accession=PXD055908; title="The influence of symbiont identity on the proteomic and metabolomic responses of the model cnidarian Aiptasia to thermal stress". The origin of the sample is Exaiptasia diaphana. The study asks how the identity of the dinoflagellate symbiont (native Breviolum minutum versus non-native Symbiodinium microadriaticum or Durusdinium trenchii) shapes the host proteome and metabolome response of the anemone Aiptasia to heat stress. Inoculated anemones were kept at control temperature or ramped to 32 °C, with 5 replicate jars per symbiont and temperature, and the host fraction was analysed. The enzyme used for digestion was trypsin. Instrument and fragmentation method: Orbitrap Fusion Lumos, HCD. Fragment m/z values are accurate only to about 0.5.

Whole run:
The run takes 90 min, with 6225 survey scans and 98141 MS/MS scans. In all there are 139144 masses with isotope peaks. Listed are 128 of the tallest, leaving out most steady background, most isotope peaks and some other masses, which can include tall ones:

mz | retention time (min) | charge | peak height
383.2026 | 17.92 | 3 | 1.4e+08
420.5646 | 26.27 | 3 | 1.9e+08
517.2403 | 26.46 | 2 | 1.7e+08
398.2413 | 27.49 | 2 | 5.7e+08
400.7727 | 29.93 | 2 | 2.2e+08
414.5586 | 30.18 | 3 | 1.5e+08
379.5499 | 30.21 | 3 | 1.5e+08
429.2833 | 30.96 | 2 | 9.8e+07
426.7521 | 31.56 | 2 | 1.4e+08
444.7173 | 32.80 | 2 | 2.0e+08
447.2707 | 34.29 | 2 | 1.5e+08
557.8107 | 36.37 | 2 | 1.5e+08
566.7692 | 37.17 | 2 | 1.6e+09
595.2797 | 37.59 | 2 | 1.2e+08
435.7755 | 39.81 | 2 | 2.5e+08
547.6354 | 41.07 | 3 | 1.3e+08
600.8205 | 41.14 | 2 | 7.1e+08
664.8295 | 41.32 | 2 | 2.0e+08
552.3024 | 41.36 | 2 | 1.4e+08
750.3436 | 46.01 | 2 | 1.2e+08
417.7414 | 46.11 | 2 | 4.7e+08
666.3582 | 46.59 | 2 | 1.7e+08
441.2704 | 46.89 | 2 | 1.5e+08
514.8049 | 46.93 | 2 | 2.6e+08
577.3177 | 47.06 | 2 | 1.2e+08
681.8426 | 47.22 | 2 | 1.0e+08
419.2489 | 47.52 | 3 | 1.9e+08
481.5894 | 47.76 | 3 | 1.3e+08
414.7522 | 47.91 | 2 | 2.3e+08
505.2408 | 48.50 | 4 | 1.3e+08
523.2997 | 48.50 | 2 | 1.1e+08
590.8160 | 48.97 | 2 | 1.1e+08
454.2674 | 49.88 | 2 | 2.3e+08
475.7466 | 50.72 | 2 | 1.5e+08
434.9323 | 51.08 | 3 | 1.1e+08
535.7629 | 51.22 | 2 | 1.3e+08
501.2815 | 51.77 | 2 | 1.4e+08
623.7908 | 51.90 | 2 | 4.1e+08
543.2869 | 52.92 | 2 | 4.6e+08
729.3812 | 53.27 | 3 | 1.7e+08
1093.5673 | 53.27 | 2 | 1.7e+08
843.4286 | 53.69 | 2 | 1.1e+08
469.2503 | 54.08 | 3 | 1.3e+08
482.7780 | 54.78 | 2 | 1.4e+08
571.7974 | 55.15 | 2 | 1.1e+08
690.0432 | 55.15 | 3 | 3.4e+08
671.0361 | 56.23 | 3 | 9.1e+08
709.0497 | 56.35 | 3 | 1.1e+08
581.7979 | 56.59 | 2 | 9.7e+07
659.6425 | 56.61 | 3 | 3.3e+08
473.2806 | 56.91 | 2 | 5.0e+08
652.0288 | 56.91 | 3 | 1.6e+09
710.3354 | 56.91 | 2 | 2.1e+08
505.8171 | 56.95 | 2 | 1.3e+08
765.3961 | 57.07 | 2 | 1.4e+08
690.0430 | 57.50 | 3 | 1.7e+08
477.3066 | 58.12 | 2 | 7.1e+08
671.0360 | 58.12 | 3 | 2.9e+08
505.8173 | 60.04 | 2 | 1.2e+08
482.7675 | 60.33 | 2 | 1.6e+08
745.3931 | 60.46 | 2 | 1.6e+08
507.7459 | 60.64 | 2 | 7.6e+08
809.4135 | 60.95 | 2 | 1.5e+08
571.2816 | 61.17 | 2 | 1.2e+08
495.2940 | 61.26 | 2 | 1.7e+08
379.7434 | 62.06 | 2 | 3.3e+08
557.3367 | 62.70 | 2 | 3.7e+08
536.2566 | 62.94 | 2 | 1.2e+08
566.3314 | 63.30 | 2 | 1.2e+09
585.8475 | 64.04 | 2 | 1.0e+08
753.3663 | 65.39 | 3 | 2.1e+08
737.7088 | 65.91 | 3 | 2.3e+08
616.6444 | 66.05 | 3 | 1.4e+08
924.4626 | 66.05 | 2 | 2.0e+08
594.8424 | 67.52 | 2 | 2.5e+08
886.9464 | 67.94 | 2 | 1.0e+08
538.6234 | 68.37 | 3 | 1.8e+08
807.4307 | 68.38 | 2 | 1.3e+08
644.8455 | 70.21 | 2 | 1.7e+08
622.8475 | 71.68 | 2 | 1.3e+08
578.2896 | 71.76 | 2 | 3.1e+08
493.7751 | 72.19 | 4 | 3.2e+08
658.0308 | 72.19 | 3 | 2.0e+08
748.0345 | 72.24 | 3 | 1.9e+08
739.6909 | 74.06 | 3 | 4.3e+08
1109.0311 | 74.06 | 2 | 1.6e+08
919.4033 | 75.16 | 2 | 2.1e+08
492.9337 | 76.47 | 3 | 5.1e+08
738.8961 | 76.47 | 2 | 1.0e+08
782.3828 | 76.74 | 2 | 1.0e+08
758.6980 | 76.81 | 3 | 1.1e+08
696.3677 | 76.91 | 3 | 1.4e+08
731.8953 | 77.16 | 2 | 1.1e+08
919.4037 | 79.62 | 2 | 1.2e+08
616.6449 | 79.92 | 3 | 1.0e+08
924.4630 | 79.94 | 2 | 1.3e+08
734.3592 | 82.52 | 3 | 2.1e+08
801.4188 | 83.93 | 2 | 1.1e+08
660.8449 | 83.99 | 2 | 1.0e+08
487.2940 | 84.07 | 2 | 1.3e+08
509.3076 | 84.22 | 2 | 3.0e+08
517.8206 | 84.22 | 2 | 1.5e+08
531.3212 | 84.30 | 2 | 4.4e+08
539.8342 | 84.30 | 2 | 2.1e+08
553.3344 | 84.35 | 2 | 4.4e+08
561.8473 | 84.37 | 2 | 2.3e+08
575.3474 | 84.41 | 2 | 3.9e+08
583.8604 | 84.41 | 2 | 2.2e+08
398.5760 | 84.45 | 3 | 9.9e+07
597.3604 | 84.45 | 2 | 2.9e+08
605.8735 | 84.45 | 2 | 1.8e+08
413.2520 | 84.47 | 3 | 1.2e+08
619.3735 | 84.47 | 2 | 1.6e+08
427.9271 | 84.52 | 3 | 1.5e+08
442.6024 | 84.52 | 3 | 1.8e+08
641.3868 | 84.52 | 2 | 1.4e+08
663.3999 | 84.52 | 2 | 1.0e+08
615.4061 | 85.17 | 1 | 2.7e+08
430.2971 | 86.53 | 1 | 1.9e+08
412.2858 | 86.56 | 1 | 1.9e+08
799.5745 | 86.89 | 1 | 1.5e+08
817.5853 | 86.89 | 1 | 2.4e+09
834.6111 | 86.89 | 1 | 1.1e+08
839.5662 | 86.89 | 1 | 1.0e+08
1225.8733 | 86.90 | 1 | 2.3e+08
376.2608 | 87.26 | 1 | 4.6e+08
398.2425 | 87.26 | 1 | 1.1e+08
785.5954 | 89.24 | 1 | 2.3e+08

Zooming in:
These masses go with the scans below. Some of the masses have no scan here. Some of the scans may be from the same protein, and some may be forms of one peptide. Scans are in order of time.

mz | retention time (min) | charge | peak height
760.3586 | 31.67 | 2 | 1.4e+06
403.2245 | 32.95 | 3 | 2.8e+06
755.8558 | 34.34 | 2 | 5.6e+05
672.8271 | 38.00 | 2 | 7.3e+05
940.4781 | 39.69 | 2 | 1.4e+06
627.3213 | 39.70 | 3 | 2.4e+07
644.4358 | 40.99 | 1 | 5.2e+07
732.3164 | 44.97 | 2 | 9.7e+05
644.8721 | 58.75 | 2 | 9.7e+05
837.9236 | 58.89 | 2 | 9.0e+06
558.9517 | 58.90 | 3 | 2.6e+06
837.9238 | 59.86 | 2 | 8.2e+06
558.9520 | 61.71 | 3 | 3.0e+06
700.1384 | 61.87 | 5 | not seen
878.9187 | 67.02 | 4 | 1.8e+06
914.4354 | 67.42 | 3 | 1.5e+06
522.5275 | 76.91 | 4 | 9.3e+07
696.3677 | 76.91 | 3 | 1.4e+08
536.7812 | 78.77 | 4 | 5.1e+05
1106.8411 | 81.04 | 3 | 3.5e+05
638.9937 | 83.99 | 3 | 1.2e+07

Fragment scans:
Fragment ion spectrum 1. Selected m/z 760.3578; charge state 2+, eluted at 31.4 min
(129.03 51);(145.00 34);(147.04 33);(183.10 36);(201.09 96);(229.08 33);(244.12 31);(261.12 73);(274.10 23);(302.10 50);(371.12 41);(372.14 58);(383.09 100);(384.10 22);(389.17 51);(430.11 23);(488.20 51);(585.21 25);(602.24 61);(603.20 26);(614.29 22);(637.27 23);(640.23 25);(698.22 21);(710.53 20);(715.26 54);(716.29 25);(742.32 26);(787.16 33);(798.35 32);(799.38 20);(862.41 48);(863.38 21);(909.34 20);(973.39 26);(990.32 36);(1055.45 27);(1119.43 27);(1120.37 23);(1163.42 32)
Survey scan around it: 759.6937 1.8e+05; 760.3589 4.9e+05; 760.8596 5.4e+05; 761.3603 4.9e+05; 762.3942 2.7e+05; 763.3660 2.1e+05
Candidate sequences:
#1 EVD(cam)EQM(ox)LNVQNK [leaning, 80%]
#2 E(cam)VDEQM(ox)LNVQNK [doubtful, 5%]
#3 something unlisted [doubtful, 15%]
These differ only in where the modification sits.
Assignments under the best match: 129.03 -> y1-H2O+; 147.04 -> y1+; 201.09 -> a2+; 229.08 -> b2+; 261.12 -> y2+; 371.12 -> y3-H2O+; 372.14 -> y3-NH3+; 383.09 -> b3-H2O+; 384.10 -> b3-H2O+ 13C; 389.17 -> y3+; 488.20 -> y4+; 585.21 -> y5-NH3+; 602.24 -> y5+; 603.20 -> y5+ 13C; 637.27 -> y10-H2O++; 640.23 -> b5-H2O+; 698.22 -> y6-NH3+; 715.26 -> y6+; 716.29 -> y6+ 13C; 862.41 -> y7+; 863.38 -> y7+ 13C; 973.39 -> y8-NH3+; 990.32 -> y8+; 1119.43 -> y9+; 1120.37 -> y9+ 13C

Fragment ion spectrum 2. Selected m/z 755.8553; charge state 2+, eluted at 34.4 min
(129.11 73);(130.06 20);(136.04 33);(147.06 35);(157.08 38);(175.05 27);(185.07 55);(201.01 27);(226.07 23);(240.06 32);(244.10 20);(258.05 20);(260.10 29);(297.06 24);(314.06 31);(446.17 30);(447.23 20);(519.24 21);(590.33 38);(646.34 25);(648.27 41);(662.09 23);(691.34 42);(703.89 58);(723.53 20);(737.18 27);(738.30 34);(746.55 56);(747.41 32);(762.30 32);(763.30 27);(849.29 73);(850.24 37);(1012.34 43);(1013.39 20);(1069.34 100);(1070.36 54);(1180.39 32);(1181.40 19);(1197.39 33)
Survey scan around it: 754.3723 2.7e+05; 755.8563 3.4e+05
Candidate sequences:
#1 LAEQGYSNSDGELK [confident, 99%]
Assignments: 129.11 -> y1-H2O+; 136.04 -> Imm-Y; 147.06 -> y1+; 157.08 -> a2+; 185.07 -> b2+; 260.10 -> y2+; 297.06 -> b3-NH3+; 314.06 -> b3+; 446.17 -> y4+; 648.27 -> y6+; 662.09 -> b6+; 746.55 -> precursor-H2O++; 762.30 -> y7+; 849.29 -> y8+; 850.24 -> y8+ 13C; 1012.34 -> y9+; 1013.39 -> y9+ 13C; 1069.34 -> y10+; 1070.36 -> y10+ 13C; 1197.39 -> y11+

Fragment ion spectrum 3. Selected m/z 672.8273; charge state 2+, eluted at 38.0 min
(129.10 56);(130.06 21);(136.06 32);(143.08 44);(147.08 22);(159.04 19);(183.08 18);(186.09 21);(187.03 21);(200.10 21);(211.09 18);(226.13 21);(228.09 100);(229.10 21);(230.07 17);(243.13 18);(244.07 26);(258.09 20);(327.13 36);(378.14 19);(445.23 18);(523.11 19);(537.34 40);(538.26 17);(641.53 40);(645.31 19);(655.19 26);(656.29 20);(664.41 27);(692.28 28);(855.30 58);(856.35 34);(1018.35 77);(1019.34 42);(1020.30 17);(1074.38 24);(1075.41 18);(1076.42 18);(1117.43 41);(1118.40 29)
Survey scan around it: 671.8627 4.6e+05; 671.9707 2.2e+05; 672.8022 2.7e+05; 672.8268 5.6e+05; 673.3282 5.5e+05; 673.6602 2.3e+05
Candidate sequences:
#1 INVYYNEASSGK [confident, 99%]
Assignments: 129.10 -> y1-H2O+; 136.06 -> Imm-Y; 147.08 -> y1+; 186.09 -> y2-H2O+; 187.03 -> y2-NH3+; 200.10 -> a2+; 211.09 -> b2-NH3+; 228.09 -> b2+; 327.13 -> b3+; 378.14 -> y4+; 692.28 -> y7+; 855.30 -> y8+; 856.35 -> y8+ 13C; 1018.35 -> y9+; 1019.34 -> y9+ 13C; 1117.43 -> y10+; 1118.40 -> y10+ 13C

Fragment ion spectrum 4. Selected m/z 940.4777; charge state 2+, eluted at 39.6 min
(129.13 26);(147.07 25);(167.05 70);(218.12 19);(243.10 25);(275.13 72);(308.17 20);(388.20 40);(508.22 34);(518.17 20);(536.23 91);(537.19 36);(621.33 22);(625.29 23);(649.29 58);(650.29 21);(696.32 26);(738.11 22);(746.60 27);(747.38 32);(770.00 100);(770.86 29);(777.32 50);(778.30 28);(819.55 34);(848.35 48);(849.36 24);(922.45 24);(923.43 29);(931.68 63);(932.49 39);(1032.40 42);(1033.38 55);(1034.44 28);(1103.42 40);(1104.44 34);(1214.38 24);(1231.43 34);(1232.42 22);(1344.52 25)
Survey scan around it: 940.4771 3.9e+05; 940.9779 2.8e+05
Candidate sequences:
#1 EIVH(cam)LQAGQC(cam)GNQIGAK [fairly confident, 90%]
Assignments: 129.13 -> y1-H2O+ or y3-H2O++; 147.07 -> y1+; 218.12 -> y2+; 243.10 -> b2+; 275.13 -> y3+; 388.20 -> y4+; 518.17 -> b4-H2O+; 536.23 -> b4+; 537.19 -> b4+ 13C; 621.33 -> a5+; 649.29 -> b5+; 650.29 -> b5+ 13C; 770.00 -> y14++; 777.32 -> b6+; 778.30 -> b6+ 13C; 819.55 -> y15++; 848.35 -> b7+; 849.36 -> b7+ 13C; 931.68 -> precursor-H2O++; 1032.40 -> y10+; 1033.38 -> b9+; 1034.44 -> b9+ 13C; 1103.42 -> y11+; 1104.44 -> y11+ 13C; 1214.38 -> y12-NH3+; 1231.43 -> y12+; 1232.42 -> y12+ 13C; 1344.52 -> y13+

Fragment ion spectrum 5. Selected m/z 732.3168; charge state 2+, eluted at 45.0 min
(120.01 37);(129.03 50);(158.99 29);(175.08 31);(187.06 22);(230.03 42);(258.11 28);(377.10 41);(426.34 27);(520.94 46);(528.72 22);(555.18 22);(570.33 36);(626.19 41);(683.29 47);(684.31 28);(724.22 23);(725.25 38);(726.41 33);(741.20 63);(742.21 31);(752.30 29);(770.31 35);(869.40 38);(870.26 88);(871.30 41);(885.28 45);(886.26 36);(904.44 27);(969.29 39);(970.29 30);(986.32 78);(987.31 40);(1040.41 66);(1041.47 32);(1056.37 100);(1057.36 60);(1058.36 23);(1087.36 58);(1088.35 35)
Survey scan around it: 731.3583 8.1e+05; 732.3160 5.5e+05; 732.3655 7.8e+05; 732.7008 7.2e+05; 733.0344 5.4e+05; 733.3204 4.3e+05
Candidate sequences:
#1 NDFTTC(cam)VSSNYR [confident, 99%]
Assignments: 120.01 -> Imm-F; 175.08 -> y1+; 230.03 -> b2+; 377.10 -> b3+; 626.19 -> y5+; 724.22 -> precursor-NH3++; 725.25 -> y6+; 885.28 -> y7+; 986.32 -> y8+; 987.31 -> y8+ 13C; 1087.36 -> y9+; 1088.35 -> y9+ 13C

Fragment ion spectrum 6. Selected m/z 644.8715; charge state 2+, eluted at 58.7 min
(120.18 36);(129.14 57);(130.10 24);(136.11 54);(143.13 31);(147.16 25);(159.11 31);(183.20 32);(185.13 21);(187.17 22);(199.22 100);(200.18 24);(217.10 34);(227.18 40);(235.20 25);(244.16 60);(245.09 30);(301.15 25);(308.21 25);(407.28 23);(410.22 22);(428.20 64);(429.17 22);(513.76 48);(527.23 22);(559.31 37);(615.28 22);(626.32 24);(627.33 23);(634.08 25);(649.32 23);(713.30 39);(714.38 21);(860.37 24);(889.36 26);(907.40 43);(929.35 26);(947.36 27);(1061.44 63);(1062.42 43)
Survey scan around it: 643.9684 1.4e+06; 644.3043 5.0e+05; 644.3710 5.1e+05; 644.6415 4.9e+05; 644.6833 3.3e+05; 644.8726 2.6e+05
Candidate sequences:
#1 IINSFSVVPSPK with an M+1 precursor [confident, 99%]
Assignments: 120.18 -> Imm-F; 129.14 -> y1-H2O+; 147.16 -> y1+; 199.22 -> a2+; 227.18 -> b2+; 244.16 -> y2+; 410.22 -> b4-H2O+ or y4-H2O+; 428.20 -> y4+ or b4+; 527.23 -> y5+; 626.32 -> y6+; 713.30 -> y7+; 714.38 -> y7+ 13C; 860.37 -> y8+ or b8+; 929.35 -> y9-H2O+ or a9+; 947.36 -> y9+; 1061.44 -> y10+; 1062.42 -> y10+ 13C

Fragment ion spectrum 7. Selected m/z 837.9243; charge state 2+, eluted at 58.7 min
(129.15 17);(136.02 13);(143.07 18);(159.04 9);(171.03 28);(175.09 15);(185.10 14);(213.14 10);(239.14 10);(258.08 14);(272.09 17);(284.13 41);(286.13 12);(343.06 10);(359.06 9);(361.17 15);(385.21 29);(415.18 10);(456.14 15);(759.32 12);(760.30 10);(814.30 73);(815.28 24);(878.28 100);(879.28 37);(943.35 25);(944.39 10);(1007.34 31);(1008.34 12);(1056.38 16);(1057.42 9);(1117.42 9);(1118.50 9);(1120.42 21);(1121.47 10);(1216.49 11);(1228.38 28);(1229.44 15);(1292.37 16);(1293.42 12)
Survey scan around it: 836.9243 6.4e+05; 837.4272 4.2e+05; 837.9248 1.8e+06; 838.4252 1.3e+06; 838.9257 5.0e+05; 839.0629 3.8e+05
Candidate sequences:
#1 AVLVD(cam)LEPGTM(ox)DSVR [fairly confident, 90%]
Assignments: 143.07 -> a2+; 171.03 -> b2+; 175.09 -> y1+; 284.13 -> b3+; 343.06 -> y3-H2O+; 361.17 -> y3+; 878.28 -> y8+; 879.28 -> y8+ 13C; 1007.34 -> y9+; 1008.34 -> y9+ 13C; 1120.42 -> y10+; 1121.47 -> y10+ 13C; 1292.37 -> y11+; 1293.42 -> y11+ 13C

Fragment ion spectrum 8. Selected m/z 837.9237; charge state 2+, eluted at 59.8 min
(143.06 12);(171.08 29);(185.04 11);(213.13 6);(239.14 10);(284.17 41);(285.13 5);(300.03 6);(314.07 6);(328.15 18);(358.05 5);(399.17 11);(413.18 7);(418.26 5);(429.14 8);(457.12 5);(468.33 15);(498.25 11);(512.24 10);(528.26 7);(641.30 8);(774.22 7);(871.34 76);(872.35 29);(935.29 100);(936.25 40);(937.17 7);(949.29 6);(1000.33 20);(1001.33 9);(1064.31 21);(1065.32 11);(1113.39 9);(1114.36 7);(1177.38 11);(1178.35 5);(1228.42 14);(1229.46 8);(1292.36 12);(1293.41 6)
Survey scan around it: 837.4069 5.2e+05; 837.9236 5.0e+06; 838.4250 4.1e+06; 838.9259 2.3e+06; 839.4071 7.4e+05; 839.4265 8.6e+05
Candidate sequences: unknown

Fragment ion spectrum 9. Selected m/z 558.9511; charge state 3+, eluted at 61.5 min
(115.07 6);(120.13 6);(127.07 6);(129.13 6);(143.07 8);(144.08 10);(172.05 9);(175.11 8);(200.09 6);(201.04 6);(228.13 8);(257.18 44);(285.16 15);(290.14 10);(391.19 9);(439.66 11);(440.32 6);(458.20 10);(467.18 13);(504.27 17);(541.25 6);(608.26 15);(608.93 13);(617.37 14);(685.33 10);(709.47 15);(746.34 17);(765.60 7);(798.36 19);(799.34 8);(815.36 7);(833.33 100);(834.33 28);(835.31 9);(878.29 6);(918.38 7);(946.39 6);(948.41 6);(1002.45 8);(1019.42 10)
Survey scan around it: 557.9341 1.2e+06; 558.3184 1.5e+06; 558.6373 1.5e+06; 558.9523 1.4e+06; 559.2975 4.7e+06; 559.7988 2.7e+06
Candidate sequences:
#1 (cam)-AVLVDLEPGTM(ox)DSVR [leaning, 70%]
#2 something unlisted [doubtful, 30%]
Assignments: 129.13 -> b1+; 175.11 -> y1+; 200.09 -> a2+; 228.13 -> b2+; 257.18 -> y2-NH3+; 391.19 -> y7++; 439.66 -> y8++; 440.32 -> b4+; 458.20 -> y4-H2O+; 467.18 -> b9-H2O++; 504.27 -> y9++; 878.29 -> y8+

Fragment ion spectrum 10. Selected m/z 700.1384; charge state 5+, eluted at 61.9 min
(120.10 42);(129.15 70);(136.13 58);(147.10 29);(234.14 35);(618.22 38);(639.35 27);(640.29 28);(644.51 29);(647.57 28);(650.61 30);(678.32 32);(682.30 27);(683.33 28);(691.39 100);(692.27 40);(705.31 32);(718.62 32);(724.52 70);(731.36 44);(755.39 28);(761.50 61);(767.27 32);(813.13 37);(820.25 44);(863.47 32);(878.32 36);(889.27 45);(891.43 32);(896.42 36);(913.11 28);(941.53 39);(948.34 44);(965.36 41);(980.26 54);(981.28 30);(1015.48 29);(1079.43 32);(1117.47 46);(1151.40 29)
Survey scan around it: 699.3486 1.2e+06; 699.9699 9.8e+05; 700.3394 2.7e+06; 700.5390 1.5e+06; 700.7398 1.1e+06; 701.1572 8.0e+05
Candidate sequences:
#1 KEAESC(cam)DC(cam)LQGFQLTH(cam)SLGGGTGSGMGTLLISK [doubtful, 30%]
#2 something unlisted [leaning, 70%]
Assignments: 120.10 -> Imm-F; 147.10 -> y1+; 234.14 -> y2+; 691.39 -> y21+++; 705.31 -> b6+; 731.36 -> y7+; 820.25 -> b7+; 980.26 -> b8+; 981.28 -> b8+ 13C

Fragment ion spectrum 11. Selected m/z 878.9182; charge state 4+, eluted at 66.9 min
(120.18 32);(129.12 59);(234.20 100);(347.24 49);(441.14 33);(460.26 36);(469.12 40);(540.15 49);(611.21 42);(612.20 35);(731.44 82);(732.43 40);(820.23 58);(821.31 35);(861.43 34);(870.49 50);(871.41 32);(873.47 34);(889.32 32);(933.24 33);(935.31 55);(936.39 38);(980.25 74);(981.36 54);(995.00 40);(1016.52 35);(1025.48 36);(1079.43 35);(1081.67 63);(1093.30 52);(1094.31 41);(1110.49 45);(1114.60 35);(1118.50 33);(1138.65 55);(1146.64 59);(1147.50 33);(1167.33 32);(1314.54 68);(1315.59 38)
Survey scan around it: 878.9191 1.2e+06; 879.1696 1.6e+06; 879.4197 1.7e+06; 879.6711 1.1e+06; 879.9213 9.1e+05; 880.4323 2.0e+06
Candidate sequences:
#1 KEAESC(cam)DC(cam)LQGFQLTH(cam)SLGGGTGSGM(ox)GTLLISK [leaning, 70%]
#2 something unlisted [doubtful, 30%]
Assignments: 120.18 -> Imm-F; 129.12 -> y1-H2O+; 234.20 -> y2+; 347.24 -> y3+; 460.26 -> y4+; 611.21 -> b10++; 731.44 -> y7+; 732.43 -> y7+ 13C; 820.23 -> b7+; 821.31 -> b7+ 13C; 873.47 -> y18++; 935.31 -> y9+; 936.39 -> y9+ 13C; 980.25 -> b8+; 1079.43 -> y11+; 1081.67 -> b18++; 1093.30 -> b9+; 1094.31 -> b9+ 13C; 1110.49 -> b19++; 1118.50 -> y22++; 1138.65 -> b20++; 1146.64 -> y23++; 1167.33 -> b21++

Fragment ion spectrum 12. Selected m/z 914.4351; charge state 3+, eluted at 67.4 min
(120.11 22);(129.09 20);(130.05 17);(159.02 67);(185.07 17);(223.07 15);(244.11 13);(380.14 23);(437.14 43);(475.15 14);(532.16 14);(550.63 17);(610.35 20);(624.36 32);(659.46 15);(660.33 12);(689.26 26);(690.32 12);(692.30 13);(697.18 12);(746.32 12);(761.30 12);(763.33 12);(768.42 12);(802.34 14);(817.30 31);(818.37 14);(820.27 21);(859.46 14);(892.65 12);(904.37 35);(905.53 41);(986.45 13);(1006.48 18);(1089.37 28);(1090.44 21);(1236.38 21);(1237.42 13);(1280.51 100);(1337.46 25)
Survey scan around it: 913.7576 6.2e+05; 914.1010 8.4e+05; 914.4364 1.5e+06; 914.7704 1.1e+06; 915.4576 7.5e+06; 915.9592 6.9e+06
Candidate sequences:
#1 ASPSGQTFRPDNFVFGQSGAGNNWAK with an M+1 precursor [doubtful, 35%]
#2 ASPSGQTFRPDNFVFGQSGAGNN(deam)WAK [doubtful, 10%]
#3 ASPSGQTFRPDNFVFGQSGAGN(deam)NWAK [doubtful, 10%]
#4 something unlisted [tentative, 45%]
A deamidated peptide is hard to tell from a heavier isotope of the unmodified one.
Assignments under the best match: 120.11 -> Imm-F; 659.46 -> y13-H2O++; 689.26 -> y6+; 690.32 -> y6+ 13C; 817.30 -> y8+; 818.37 -> y8+ 13C; 904.37 -> y9+; 1089.37 -> y11+; 1090.44 -> y11+ 13C; 1236.38 -> y12+; 1237.42 -> y12+ 13C

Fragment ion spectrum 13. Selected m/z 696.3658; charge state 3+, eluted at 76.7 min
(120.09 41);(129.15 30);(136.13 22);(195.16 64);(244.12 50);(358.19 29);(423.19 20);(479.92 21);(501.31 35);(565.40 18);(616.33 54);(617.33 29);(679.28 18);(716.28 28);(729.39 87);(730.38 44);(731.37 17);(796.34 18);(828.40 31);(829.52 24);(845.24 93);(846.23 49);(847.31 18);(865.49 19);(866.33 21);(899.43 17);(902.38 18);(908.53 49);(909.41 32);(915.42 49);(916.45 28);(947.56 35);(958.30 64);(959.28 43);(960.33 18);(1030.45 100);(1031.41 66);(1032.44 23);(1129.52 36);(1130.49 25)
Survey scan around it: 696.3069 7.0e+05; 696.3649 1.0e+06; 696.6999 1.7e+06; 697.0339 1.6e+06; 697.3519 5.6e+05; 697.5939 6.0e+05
Candidate sequences:
#1 GHYTEGAELVDSVLDVVRK [confident, 99%]
Assignments: 129.15 -> y1-H2O+; 136.13 -> Imm-Y; 195.16 -> b2+; 358.19 -> b3+; 423.19 -> b8++; 479.92 -> b9++; 501.31 -> y4+; 565.40 -> y10++; 616.33 -> y5+; 617.33 -> y5+ 13C; 716.28 -> b7+; 729.39 -> y6+; 730.38 -> y6+ 13C; 828.40 -> y7+; 845.24 -> b8+; 846.23 -> b8+ 13C; 865.49 -> y16++; 915.42 -> y8+; 916.45 -> y8+ 13C; 958.30 -> b9+; 959.28 -> b9+ 13C; 1030.45 -> y9+; 1031.41 -> y9+ 13C; 1129.52 -> y10+; 1130.49 -> y10+ 13C

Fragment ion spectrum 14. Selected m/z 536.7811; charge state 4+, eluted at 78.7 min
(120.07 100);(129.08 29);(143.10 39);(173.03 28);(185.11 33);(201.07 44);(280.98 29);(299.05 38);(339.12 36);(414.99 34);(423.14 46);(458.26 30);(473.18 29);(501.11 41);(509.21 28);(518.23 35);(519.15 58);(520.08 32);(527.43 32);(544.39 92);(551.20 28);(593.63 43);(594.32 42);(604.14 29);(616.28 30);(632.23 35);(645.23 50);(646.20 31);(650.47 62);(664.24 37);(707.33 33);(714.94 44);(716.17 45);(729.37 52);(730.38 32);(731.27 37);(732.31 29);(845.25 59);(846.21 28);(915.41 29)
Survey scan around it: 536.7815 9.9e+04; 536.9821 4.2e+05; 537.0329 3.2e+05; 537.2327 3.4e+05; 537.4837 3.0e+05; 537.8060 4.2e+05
Against scan 13, this peptide measures about 57.02 Da heavier. Shared peaks include that scan's b7+, b8+, b8++, y5+, y6+ and y8+. Moved by the same mass, divided by the ion's charge: scan 13's y10++ to 593.63.
Candidate sequences:
#1 GHYTEGAELVD(cam)SVLDVVRK [fairly confident, 90%]
Assignments: 129.08 -> y1-H2O+; 423.14 -> b8++; 458.26 -> y8++; 544.39 -> y9++; 593.63 -> y10++; 616.28 -> y5+; 645.23 -> b6+; 650.47 -> y11++; 714.94 -> y12++; 716.17 -> b7+; 729.37 -> y6+; 730.38 -> y6+ 13C; 845.25 -> b8+; 846.21 -> b8+ 13C; 915.41 -> y8+

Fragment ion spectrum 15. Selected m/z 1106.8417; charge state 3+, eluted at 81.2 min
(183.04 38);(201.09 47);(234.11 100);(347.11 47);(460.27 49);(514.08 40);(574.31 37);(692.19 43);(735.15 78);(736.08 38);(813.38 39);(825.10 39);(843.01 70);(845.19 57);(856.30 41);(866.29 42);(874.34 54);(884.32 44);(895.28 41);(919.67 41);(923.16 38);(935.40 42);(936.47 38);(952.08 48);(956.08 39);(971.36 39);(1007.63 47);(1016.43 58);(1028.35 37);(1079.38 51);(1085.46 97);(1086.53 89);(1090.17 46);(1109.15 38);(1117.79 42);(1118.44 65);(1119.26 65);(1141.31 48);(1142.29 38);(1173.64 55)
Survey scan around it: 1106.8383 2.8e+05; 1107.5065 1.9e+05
Candidate sequences:
#1 EAESC(cam)DC(triox)LQGFQLTHSLGGGTGSGM(ox)GTLLISK [fairly confident, 85%]
#2 something unlisted [doubtful, 15%]
Assignments: 201.09 -> b2+; 234.11 -> y2+; 347.11 -> y3+; 460.27 -> y4+; 692.19 -> b6+; 843.01 -> b7+; 845.19 -> y18++; 884.32 -> b15++; 895.28 -> y19++; 935.40 -> y9+; 952.08 -> y20++; 956.08 -> b8+; 1016.43 -> y21++; 1079.38 -> y11+; 1118.44 -> y23++; 1141.31 -> b10+; 1142.29 -> b10+ 13C

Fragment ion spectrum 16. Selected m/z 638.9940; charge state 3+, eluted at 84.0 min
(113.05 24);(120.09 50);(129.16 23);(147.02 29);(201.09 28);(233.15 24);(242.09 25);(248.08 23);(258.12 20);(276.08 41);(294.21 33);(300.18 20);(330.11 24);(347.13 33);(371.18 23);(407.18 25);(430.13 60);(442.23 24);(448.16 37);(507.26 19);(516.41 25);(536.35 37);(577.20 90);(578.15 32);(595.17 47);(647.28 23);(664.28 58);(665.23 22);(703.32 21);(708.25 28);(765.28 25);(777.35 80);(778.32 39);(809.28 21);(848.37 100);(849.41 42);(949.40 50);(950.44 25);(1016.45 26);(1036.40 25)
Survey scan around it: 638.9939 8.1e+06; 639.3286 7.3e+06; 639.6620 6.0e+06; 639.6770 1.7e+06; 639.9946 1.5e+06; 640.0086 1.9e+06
Candidate sequences:
#1 (cam)-M(ox)AATFIGNSTAIQELFK [leaning, 70%]
#2 something unlisted [doubtful, 30%]
Assignments: 120.09 -> Imm-F; 147.02 -> y1+; 248.08 -> a2+; 276.08 -> b2+ or y2-H2O+; 294.21 -> y2+; 347.13 -> b3+; 407.18 -> y3+; 430.13 -> b4-H2O+; 448.16 -> b4+; 536.35 -> y4+; 577.20 -> b5-H2O+; 578.15 -> b5-H2O+ 13C; 595.17 -> b5+; 647.28 -> y5-NH3+; 664.28 -> y5+; 665.23 -> y5+ 13C; 708.25 -> b6+; 765.28 -> b7+; 777.35 -> y6+; 778.32 -> y6+ 13C; 848.37 -> y7+; 849.41 -> y7+ 13C; 949.40 -> y8+; 950.44 -> y8+ 13C; 1036.40 -> y9+

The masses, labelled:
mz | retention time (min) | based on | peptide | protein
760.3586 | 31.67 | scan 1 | EVD(cam)EQM(ox)LNVQNK (site uncertain) | Tubulin beta chain (A0A913Y3F4)
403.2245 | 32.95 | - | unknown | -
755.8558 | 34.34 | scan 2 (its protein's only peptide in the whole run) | LAEQGYSNSDGELK | K Homology domain-containing protein (A0A913Y2T7) (rests on one peptide)
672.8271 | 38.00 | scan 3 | INVYYNEASSGK | a variant or close relative of Tubulin beta chain (A0A913Y3F4)
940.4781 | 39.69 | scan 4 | EIVH(cam)LQAGQC(cam)GNQIGAK | Tubulin beta chain (A0A913Y3F4)
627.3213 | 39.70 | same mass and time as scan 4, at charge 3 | EIVH(cam)LQAGQC(cam)GNQIGAK | Tubulin beta chain (A0A913Y3F4)
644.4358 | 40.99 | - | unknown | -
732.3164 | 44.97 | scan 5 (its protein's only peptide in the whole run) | NDFTTC(cam)VSSNYR | DOMON domain-containing protein (A0A913WTX4) (rests on one peptide)
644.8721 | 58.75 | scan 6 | IINSFSVVPSPK with an M+1 precursor | a variant or close relative of Tubulin beta chain (A0A913Y3F4)
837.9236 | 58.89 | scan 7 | AVLVD(cam)LEPGTM(ox)DSVR | Tubulin beta chain (A0A913Y3F4)
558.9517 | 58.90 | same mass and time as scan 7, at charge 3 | AVLVD(cam)LEPGTM(ox)DSVR | Tubulin beta chain (A0A913Y3F4)
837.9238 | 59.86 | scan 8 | unknown | -
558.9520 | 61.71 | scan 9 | (cam)-AVLVDLEPGTM(ox)DSVR (uncertain) | Tubulin beta chain (A0A913Y3F4), if the peptide is right
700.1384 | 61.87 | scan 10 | KEAESC(cam)DC(cam)LQGFQLTH(cam)SLGGGTGSGMGTLLISK (only a guess) | Tubulin beta chain (A0A913Y3F4), if the peptide is right
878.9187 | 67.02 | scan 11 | KEAESC(cam)DC(cam)LQGFQLTH(cam)SLGGGTGSGM(ox)GTLLISK (uncertain) | Tubulin beta chain (A0A913Y3F4), if the peptide is right
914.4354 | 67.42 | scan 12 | ASPSGQTFRPDNFVFGQSGAGNNWAK with an M+1 precursor (only a guess) | a variant or close relative of Tubulin beta chain (A0A913Y3F4), if the peptide is right
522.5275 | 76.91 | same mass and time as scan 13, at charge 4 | GHYTEGAELVDSVLDVVRK | Tubulin beta chain (A0A913Y3F4)
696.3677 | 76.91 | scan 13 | GHYTEGAELVDSVLDVVRK | Tubulin beta chain (A0A913Y3F4)
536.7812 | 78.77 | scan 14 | GHYTEGAELVD(cam)SVLDVVRK | Tubulin beta chain (A0A913Y3F4)
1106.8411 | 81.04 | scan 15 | EAESC(cam)DC(triox)LQGFQLTHSLGGGTGSGM(ox)GTLLISK | Tubulin beta chain (A0A913Y3F4)
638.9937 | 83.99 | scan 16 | (cam)-M(ox)AATFIGNSTAIQELFK (uncertain) | Tubulin beta chain (A0A913Y3F4), if the peptide is right

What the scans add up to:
- Scans 1, 3, 4, 6, 7, 13, 14 and 15: 7 peptides of Tubulin beta chain (A0A913Y3F4) or of its close relatives. Scans 9, 10, 11, 12 and 16 may belong here too.